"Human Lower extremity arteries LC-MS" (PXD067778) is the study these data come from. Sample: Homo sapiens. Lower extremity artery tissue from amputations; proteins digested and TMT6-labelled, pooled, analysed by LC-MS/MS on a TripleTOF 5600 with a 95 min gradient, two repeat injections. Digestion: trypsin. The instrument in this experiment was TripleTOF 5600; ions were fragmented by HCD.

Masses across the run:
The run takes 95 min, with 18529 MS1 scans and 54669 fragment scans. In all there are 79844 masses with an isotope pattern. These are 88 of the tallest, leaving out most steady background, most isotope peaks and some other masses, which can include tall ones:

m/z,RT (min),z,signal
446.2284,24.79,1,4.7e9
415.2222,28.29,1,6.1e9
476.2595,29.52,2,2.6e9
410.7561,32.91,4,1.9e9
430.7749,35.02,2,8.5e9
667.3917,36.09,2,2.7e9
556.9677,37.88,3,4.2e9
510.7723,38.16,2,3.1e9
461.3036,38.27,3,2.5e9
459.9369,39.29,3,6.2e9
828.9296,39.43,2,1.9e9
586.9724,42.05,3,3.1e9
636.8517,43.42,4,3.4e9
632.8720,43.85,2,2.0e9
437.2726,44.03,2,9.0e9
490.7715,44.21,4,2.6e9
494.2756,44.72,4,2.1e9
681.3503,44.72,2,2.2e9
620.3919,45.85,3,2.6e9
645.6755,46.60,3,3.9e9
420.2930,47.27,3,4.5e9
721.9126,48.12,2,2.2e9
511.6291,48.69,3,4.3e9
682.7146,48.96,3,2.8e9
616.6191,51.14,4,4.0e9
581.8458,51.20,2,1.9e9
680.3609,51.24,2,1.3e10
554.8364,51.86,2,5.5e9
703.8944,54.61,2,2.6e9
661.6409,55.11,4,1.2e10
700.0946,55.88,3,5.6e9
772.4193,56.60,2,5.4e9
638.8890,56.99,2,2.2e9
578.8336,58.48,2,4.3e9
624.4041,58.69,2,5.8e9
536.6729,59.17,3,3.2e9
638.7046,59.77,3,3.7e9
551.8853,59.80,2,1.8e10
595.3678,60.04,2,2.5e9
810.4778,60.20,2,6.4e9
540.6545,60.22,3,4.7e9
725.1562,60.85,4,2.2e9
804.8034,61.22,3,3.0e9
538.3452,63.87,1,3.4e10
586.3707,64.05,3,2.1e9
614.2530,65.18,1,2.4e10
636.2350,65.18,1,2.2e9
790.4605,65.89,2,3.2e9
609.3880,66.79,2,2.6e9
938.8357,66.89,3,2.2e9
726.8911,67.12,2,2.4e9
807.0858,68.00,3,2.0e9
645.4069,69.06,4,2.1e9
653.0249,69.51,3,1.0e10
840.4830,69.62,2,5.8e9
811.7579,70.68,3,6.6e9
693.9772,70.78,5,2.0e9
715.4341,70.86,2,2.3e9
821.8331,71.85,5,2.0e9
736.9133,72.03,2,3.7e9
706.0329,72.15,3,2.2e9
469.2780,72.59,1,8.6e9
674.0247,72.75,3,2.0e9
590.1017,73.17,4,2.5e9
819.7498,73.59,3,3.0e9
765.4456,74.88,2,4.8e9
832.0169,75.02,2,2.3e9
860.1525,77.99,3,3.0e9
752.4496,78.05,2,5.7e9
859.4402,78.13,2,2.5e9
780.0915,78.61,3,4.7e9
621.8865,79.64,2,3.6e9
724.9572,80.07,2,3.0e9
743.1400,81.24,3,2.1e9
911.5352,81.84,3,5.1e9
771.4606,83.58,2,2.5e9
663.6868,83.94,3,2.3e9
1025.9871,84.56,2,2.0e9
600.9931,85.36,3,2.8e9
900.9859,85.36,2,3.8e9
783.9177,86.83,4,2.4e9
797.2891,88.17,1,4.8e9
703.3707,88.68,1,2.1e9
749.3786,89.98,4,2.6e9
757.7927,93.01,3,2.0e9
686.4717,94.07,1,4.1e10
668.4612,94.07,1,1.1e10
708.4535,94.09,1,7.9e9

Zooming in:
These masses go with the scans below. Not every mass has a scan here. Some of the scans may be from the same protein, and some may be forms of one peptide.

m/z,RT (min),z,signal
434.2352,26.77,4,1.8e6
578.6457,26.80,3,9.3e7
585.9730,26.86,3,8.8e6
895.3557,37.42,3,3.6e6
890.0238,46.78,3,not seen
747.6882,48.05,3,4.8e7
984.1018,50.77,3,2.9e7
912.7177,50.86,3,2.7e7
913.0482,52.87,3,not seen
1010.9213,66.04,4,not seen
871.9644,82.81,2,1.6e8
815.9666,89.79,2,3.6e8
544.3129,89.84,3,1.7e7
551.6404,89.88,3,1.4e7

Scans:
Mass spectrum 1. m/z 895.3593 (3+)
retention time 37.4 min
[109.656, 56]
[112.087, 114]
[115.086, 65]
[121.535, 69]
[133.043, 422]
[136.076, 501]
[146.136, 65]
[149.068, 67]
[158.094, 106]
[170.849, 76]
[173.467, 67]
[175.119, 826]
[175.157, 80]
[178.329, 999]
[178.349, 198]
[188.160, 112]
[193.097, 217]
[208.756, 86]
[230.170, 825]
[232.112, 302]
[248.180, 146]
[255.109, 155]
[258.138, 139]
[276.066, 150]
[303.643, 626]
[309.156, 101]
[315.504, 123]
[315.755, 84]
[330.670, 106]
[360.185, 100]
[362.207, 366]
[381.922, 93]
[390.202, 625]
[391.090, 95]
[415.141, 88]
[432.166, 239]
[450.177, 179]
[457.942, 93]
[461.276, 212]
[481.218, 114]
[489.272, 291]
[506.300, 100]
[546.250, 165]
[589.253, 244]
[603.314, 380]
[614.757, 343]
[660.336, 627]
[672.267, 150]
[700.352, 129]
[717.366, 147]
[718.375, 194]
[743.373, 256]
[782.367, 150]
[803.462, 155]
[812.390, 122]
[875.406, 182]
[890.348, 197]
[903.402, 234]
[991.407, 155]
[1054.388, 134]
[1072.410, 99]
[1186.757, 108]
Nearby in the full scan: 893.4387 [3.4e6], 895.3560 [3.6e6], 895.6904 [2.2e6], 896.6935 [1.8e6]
Top candidate: (+229.16)-C(+57.02)VNGM(+15.99)C(+57.02)VC(+57.02)DDGYTGEDC(+57.02)RDR - probable, 90%
Source protein: Tenascin (TNC, P24821)
Peak annotations:
* 112.087 = immonium R-17
* 133.043 = immonium C(cam)
* 136.076 = immonium Y
* 158.094 = y1-17
* 175.119 = y1
* 230.170 = tag ion
* 276.066 = C(+57.02)D internal
* 303.643 = y4^2
* 362.207 = a1
* 390.202 = b1
* 432.166 = DC(+57.02)R internal
* 461.276 = a2
* 489.272 = b2
* 589.253 = y4-17
* 603.314 = b3
* 614.757 = y10^2
* 660.336 = b4
* 672.267 = y11^2
* 743.373 = b5-64
* 890.348 = y7-17
* 903.402 = b6-64

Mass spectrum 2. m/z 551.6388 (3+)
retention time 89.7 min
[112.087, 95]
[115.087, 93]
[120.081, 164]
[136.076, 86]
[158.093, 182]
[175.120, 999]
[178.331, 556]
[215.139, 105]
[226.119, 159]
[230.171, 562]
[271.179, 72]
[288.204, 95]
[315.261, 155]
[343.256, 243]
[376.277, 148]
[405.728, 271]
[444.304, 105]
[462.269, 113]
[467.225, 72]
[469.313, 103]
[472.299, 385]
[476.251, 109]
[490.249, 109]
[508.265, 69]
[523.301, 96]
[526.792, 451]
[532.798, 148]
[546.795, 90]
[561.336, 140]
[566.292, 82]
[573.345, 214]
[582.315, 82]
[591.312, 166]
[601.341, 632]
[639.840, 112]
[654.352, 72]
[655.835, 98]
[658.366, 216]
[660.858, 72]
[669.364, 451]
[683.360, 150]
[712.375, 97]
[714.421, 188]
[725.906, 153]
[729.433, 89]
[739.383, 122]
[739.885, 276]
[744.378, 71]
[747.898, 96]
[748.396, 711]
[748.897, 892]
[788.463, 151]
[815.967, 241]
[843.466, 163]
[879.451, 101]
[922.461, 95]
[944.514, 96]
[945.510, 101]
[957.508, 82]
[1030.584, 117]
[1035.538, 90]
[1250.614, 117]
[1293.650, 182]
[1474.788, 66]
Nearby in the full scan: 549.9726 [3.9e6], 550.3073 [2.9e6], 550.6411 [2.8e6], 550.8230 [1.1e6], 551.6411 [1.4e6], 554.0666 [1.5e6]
Top candidate: unidentified

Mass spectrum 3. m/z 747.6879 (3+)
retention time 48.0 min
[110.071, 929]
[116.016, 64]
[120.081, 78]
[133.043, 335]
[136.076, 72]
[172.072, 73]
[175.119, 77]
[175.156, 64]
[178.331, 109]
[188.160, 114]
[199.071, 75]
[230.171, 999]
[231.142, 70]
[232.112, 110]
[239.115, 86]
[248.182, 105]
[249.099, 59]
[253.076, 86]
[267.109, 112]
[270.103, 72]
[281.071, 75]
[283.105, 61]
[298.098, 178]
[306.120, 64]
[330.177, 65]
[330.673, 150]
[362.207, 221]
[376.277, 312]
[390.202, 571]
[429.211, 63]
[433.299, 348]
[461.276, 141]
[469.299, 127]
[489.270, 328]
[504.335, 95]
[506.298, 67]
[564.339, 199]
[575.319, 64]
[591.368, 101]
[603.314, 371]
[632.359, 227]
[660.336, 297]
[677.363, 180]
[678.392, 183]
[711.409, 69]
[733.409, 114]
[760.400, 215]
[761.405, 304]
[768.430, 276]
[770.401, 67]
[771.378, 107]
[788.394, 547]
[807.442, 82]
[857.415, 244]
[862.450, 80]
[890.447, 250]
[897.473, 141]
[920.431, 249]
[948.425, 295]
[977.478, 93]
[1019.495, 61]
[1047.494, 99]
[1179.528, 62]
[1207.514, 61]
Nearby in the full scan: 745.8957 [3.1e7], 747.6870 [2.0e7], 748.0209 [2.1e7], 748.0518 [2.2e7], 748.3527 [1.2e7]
Top candidate: (+229.16)-C(+57.02)VNGQC(+57.02)VC(+57.02)HEGFMGK(+229.16) - secure, 99%
Source protein: Tenascin (TNC, P24821)
Peak annotations:
* 110.071 = immonium H
* 120.081 = immonium F
* 133.043 = immonium C(cam)
* 172.072 = NG internal
* 230.171 = tag ion
* 239.115 = HE-28 internal
* 249.099 = HE-18 internal
* 267.109 = HE internal
* 270.103 = C(+57.02)H-28 internal
* 298.098 = C(+57.02)H internal
* 362.207 = a1
* 376.277 = y1
* 390.202 = b1
* 433.299 = y2
* 461.276 = a2
* 489.270 = b2
* 564.339 = y3
* 575.319 = a3
* 603.314 = b3
* 660.336 = b4
* 711.409 = y4
* 760.400 = a5
* 768.430 = y5
* 788.394 = b5
* 897.473 = y6
* 920.431 = a6
* 948.425 = b6
* 1019.495 = a7
* 1047.494 = b7

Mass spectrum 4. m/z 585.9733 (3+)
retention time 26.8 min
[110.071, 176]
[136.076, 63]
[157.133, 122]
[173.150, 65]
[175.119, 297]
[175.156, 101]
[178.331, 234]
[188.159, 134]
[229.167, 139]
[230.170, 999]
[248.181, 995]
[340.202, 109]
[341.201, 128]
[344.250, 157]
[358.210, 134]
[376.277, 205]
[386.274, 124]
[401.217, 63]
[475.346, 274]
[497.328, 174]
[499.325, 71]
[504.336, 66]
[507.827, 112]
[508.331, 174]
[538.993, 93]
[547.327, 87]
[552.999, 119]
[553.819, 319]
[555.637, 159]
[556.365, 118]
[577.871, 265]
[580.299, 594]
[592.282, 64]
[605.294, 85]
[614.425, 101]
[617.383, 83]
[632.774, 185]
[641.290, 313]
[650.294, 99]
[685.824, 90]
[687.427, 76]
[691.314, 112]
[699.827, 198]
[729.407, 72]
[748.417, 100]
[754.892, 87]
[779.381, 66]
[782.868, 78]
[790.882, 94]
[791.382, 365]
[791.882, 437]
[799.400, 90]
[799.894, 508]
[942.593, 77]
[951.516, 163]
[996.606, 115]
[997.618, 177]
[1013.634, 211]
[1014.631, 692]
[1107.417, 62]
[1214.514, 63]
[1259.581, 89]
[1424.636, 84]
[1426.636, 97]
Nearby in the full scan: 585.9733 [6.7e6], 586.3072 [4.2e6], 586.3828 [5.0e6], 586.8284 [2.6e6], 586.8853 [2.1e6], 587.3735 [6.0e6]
Top candidate: unknown

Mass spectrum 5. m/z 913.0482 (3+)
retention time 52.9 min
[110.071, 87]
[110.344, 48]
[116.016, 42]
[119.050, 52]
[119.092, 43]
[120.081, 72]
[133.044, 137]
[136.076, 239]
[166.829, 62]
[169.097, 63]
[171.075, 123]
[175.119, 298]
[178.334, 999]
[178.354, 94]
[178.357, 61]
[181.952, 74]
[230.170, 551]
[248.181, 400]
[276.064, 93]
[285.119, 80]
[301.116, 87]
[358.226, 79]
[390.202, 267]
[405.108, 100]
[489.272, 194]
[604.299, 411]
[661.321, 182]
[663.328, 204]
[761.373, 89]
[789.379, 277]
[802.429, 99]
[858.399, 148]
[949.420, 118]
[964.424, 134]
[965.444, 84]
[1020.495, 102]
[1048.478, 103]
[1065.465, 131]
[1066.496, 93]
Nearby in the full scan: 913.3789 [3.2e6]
Top candidate: (+229.16)-C(+57.02)VN(+0.98)GQC(+57.02)VC(+57.02)DEGYTGEDC(+57.02)SQLR - secure, 99%
Source protein: Tenascin (TNC, P24821)
Peak annotations:
* 133.044 = immonium C(cam)
* 136.076 = immonium Y
* 175.119 = y1
* 230.170 = tag ion
* 301.116 = N(+0.98)GQ internal
* 390.202 = b1
* 405.108 = C(+57.02)DE internal
* 489.272 = b2
* 604.299 = b3
* 661.321 = b4
* 663.328 = y5
* 789.379 = b5
* 964.424 = y8
* 1048.478 = b7
* 1065.465 = y9

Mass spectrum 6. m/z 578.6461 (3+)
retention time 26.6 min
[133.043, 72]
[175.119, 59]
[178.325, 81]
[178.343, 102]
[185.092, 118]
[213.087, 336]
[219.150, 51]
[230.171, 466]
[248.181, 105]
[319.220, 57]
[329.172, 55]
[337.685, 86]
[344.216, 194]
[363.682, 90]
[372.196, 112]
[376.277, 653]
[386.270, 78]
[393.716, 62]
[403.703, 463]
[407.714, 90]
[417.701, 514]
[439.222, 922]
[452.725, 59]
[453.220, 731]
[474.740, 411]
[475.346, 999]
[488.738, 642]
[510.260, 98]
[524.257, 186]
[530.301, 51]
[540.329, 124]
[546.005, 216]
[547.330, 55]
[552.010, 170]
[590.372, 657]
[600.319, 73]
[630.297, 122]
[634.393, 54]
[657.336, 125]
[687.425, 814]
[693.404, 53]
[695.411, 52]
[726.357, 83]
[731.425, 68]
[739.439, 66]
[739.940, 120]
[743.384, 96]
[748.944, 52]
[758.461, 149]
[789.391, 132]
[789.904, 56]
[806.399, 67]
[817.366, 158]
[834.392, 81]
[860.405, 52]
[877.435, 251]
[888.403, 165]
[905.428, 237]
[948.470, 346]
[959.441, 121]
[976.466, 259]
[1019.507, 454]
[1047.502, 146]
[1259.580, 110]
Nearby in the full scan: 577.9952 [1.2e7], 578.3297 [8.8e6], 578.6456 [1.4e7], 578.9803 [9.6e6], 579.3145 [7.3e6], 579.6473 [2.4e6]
Top candidate: (+229.16)-RAC(+57.02)GC(+57.02)AAAPDVK(+229.16) - secure, 99%
Source protein: Tenascin (TNC, P24821)
Peak annotations:
* 133.043 = immonium C(cam)
* 185.092 = PD-28 internal
* 213.087 = PD internal
* 230.171 = tag ion
* 329.172 = b4-17^2
* 337.685 = b4^2
* 344.216 = y4^2
* 376.277 = y1
* 386.270 = b1
* 417.701 = b5^2
* 453.220 = b6^2
* 475.346 = y2
* 488.738 = b7^2
* 524.257 = b8^2
* 590.372 = y3
* 600.319 = b3-17
* 630.297 = b10^2
* 657.336 = b4-17
* 687.425 = y4
* 758.461 = y5
* 806.399 = a5
* 817.366 = b5-17
* 834.392 = b5
* 877.435 = a6
* 888.403 = b6-17
* 905.428 = b6
* 948.470 = a7
* 959.441 = b7-17
* 976.466 = b7
* 1019.507 = a8
* 1047.502 = b8
* 1259.580 = b10

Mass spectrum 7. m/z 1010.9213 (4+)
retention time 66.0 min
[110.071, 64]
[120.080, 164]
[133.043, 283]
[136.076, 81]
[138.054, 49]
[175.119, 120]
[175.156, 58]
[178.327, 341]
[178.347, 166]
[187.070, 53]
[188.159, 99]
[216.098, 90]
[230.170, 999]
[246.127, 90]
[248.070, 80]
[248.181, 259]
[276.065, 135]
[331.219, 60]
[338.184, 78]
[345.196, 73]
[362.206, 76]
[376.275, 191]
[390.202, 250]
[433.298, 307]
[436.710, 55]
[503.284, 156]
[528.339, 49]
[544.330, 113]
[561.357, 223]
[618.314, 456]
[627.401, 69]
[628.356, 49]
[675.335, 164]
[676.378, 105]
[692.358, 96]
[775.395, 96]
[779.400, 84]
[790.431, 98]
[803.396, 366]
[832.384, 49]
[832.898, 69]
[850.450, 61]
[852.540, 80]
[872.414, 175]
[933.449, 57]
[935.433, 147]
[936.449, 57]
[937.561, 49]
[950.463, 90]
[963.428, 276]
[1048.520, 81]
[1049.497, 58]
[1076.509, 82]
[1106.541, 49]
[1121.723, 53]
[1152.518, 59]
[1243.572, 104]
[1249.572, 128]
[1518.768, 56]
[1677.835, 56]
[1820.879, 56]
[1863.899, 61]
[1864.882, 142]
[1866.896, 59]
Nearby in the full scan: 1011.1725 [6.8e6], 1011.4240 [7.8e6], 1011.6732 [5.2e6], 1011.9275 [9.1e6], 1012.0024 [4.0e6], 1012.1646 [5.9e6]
Top candidate: (+229.16)-C(+57.02)IDGQC(+57.02)IC(+57.02)DDGFTGEDC(+57.02)SQLAC(+57.02)PSDC(+57.02)NDQGK(+229.16) - secure, 99%
Source protein: Tenascin (TNC, P24821)
Peak annotations:
* 120.080 = immonium F
* 133.043 = immonium C(cam)
* 230.170 = tag ion
* 362.206 = a1
* 376.275 = y1
* 390.202 = b1
* 433.298 = y2
* 503.284 = b2
* 544.330 = y3-17
* 561.357 = y3
* 618.314 = b3
* 675.335 = b4
* 775.395 = a5
* 790.431 = y5
* 803.396 = b5
* 935.433 = a6
* 950.463 = y6
* 963.428 = b6
* 1048.520 = a7
* 1076.509 = b7
* 1152.518 = y8
* 1249.572 = y9

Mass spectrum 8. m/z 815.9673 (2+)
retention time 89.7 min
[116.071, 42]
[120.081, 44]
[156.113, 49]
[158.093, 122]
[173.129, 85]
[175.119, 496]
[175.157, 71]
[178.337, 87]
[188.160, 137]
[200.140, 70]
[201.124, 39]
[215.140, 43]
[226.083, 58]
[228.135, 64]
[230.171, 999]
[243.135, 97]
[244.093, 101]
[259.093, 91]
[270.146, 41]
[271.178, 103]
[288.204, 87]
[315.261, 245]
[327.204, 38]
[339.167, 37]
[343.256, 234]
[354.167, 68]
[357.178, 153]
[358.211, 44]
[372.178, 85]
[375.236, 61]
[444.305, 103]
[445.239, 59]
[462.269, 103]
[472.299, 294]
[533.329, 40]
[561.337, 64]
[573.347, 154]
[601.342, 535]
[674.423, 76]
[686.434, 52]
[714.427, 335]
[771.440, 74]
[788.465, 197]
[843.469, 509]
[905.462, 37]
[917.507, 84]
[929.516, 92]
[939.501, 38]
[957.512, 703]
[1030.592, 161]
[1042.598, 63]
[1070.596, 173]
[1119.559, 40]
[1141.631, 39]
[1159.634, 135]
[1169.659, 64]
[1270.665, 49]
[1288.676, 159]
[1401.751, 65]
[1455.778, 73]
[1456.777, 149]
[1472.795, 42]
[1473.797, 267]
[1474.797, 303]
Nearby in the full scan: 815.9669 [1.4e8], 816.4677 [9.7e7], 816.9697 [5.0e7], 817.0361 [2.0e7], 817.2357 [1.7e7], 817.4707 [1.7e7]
Top candidate: (+229.16)-LEELENLVSSLR - secure, 99%
Source protein: Tenascin (TNC, P24821)
Peak annotations:
* 158.093 = y1-17
* 173.129 = SL-28 internal
* 175.119 = y1
* 200.140 = NL-28 internal
* 201.124 = SL internal
* 215.140 = EL-28 internal
* 226.083 = EN-18 internal
* 228.135 = NL internal
* 230.171 = tag ion
* 243.135 = EL internal
* 244.093 = EN internal
* 259.093 = EE internal
* 271.178 = y2-17
* 288.204 = y2
* 315.261 = a1
* 327.204 = NLV internal
* 339.167 = LEN-18 internal
* 343.256 = b1
* 354.167 = EEL-18 internal
* 357.178 = LEN internal
* 358.211 = y3-17
* 372.178 = EEL internal
* 375.236 = y3
* 444.305 = a2
* 445.239 = y4-17
* 462.269 = y4
* 472.299 = b2
* 561.337 = y5
* 573.347 = a3
* 601.342 = b3
* 674.423 = y6
* 686.434 = a4
* 714.427 = b4
* 771.440 = y7-17
* 788.465 = y7
* 843.469 = b5
* 917.507 = y8
* 929.516 = a6
* 939.501 = b6-18
* 957.512 = b6
* 1030.592 = y9
* 1042.598 = a7
* 1070.596 = b7
* 1141.631 = y10-18
* 1159.634 = y10
* 1169.659 = b8
* 1270.665 = y11-18
* 1288.676 = y11

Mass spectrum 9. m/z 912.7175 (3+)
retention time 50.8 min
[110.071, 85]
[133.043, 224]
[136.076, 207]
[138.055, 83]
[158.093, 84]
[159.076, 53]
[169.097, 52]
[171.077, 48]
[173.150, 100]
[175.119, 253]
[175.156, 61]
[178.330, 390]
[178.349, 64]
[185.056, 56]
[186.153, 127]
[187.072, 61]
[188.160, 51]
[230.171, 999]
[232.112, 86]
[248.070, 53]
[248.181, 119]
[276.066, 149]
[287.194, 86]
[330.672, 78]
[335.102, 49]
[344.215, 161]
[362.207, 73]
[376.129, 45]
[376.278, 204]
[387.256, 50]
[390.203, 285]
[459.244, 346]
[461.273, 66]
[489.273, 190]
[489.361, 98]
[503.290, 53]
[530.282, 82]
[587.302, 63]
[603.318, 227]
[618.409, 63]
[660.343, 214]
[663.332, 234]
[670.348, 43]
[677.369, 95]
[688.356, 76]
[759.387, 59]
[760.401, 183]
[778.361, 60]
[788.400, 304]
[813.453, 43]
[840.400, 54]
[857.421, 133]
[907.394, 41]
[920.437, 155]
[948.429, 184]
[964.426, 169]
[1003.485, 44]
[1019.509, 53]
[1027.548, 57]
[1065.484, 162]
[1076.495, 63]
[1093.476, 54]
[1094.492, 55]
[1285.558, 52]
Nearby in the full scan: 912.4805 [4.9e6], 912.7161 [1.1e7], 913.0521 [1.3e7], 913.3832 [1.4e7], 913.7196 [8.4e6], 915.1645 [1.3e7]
Relative to scan 5, this peptide measures about 0.99 Da lighter. Recurring here: scan 5's b1, b2, y1, y5, y8 and y9. Shifted by that mass: that scan's b3 to 603.318, b4 to 660.343, b5 to 788.400.
Top candidate: (+229.16)-C(+57.02)VNGQC(+57.02)VC(+57.02)DEGYTGEDC(+57.02)SQLR - secure, 99%
Source protein: Tenascin (TNC, P24821)
Peak annotations:
* 133.043 = immonium C(cam)
* 136.076 = immonium Y
* 158.093 = y1-17
* 175.119 = y1
* 230.171 = tag ion
* 362.207 = a1
* 376.129 = C(+57.02)SQ internal
* 390.203 = b1
* 461.273 = a2
* 489.273 = b2
* 503.290 = y4
* 603.318 = b3
* 660.343 = b4
* 663.332 = y5
* 760.401 = a5
* 778.361 = y6
* 788.400 = b5
* 907.394 = y7
* 920.437 = a6
* 948.429 = b6
* 964.426 = y8
* 1065.484 = y9
* 1285.558 = y11

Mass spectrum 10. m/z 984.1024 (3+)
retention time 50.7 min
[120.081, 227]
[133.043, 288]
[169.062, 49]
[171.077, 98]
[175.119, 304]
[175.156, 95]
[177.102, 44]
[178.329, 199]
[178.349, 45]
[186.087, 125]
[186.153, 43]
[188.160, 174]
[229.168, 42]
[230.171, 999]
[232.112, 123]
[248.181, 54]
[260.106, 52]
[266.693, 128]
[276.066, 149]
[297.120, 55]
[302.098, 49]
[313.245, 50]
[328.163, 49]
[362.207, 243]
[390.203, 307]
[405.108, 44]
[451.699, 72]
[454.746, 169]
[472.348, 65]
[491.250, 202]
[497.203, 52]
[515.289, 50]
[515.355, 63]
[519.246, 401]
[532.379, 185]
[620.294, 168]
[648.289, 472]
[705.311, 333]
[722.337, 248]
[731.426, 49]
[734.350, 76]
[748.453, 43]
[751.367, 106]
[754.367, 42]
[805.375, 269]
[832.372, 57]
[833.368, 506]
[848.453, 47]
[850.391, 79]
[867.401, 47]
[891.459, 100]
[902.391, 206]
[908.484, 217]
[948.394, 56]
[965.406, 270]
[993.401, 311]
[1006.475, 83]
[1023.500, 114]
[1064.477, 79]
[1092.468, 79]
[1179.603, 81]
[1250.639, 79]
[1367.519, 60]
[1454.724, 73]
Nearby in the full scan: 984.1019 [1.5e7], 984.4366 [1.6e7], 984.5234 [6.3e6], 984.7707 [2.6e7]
Top candidate: (+229.16)-C(+57.02)EEGQC(+57.02)VC(+57.02)DEGFAGVDC(+57.02)SEK(+229.16)R - secure, 99%
Source protein: Tenascin (TNC, P24821)
Peak annotations:
* 120.081 = immonium F
* 133.043 = immonium C(cam)
* 175.119 = y1
* 186.087 = GQ internal
* 230.171 = tag ion
* 232.112 = C(+57.02)V-28 internal
* 260.106 = C(+57.02)V internal
* 266.693 = y2^2
* 276.066 = C(+57.02)D internal
* 302.098 = DEG internal
* 362.207 = a1
* 390.203 = b1
* 405.108 = C(+57.02)DE internal
* 454.746 = y5^2
* 491.250 = a2
* 515.355 = y2-17
* 519.246 = b2
* 532.379 = y2
* 620.294 = a3
* 648.289 = b3
* 705.311 = b4
* 731.426 = y4-17
* 748.453 = y4
* 805.375 = a5
* 833.368 = b5
* 891.459 = y5-17
* 908.484 = y5
* 965.406 = a6
* 993.401 = b6
* 1064.477 = a7
* 1092.468 = b7
* 1179.603 = y8
* 1250.639 = y9
* 1367.519 = b9
* 1454.724 = y11

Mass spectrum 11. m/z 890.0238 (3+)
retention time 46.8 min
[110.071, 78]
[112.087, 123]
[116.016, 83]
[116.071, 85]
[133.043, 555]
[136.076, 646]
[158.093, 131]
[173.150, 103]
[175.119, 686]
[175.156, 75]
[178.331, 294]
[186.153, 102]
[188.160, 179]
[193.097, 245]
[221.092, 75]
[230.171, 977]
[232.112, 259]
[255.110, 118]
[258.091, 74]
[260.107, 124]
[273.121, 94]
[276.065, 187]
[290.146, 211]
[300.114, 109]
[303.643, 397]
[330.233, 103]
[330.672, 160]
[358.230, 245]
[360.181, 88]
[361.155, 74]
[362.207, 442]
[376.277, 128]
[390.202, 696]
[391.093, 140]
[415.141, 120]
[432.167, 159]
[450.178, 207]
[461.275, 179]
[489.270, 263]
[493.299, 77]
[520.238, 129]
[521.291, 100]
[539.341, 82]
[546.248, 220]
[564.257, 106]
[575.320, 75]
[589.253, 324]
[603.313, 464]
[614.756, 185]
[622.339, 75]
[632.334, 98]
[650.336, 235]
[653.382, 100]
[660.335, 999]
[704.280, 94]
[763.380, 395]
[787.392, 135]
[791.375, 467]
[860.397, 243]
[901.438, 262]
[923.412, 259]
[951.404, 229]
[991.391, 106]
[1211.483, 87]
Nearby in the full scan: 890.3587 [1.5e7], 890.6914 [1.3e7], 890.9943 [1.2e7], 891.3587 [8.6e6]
Against scan 1, the neutral mass is about 16.01 Da lighter. The peaks in common include that scan's b1, b2, b3, b4, y1, y4^2 and y10^2.
Top candidate: (+229.16)-C(+57.02)VNGMC(+57.02)VC(+57.02)DDGYTGEDC(+57.02)RDR - secure, 99%
Source protein: Tenascin (TNC, P24821)
Peak annotations:
* 112.087 = immonium R-17
* 133.043 = immonium C(cam)
* 136.076 = immonium Y
* 158.093 = y1-17
* 175.119 = y1
* 193.097 = GY-28 internal
* 221.092 = GY internal
* 230.171 = tag ion
* 232.112 = C(+57.02)V-28 internal
* 260.107 = C(+57.02)V internal
* 273.121 = y2-17
* 276.065 = C(+57.02)D internal
* 290.146 = y2
* 303.643 = y4^2
* 361.155 = y5^2
* 362.207 = a1
* 390.202 = b1
* 391.093 = C(+57.02)DD internal
* 432.167 = DC(+57.02)R internal
* 461.275 = a2
* 489.270 = b2
* 575.320 = a3
* 589.253 = y4-17
* 603.313 = b3
* 614.756 = y10^2
* 660.335 = b4
* 704.280 = y5-17
* 763.380 = a5
* 791.375 = b5
* 923.412 = a6
* 951.404 = b6
* 991.391 = y8-17
* 1211.483 = y10-17

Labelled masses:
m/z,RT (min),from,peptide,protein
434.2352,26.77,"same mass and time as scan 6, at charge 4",(+229.16)-RAC(+57.02)GC(+57.02)AAAPDVK(+229.16),TNC
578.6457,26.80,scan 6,(+229.16)-RAC(+57.02)GC(+57.02)AAAPDVK(+229.16),TNC
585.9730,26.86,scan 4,not assigned,-
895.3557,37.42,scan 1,(+229.16)-C(+57.02)VNGM(+15.99)C(+57.02)VC(+57.02)DDGYTGEDC(+57.02)RDR,TNC
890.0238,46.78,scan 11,(+229.16)-C(+57.02)VNGMC(+57.02)VC(+57.02)DDGYTGEDC(+57.02)RDR,TNC
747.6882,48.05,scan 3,(+229.16)-C(+57.02)VNGQC(+57.02)VC(+57.02)HEGFMGK(+229.16),TNC
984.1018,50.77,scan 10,(+229.16)-C(+57.02)EEGQC(+57.02)VC(+57.02)DEGFAGVDC(+57.02)SEK(+229.16)R,TNC
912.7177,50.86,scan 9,(+229.16)-C(+57.02)VNGQC(+57.02)VC(+57.02)DEGYTGEDC(+57.02)SQLR,TNC
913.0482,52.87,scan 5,(+229.16)-C(+57.02)VN(+0.98)GQC(+57.02)VC(+57.02)DEGYTGEDC(+57.02)SQLR,TNC
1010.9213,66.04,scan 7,(+229.16)-C(+57.02)IDGQC(+57.02)IC(+57.02)DDGFTGEDC(+57.02)SQLAC(+57.02)PSDC(+57.02)NDQGK(+229.16),TNC
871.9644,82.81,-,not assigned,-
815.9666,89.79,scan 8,(+229.16)-LEELENLVSSLR,TNC
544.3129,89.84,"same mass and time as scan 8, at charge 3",(+229.16)-LEELENLVSSLR,TNC
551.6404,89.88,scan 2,not assigned,-

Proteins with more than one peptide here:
- Scans 1, 3, 5, 6, 7, 8, 9, 10 and 11: 7 peptides of Tenascin (TNC, P24821). These scans cover residues 109-120, 126-137, 200-230, 356-376, 418-438, 480-499 and 542-556 of its 2201 residues.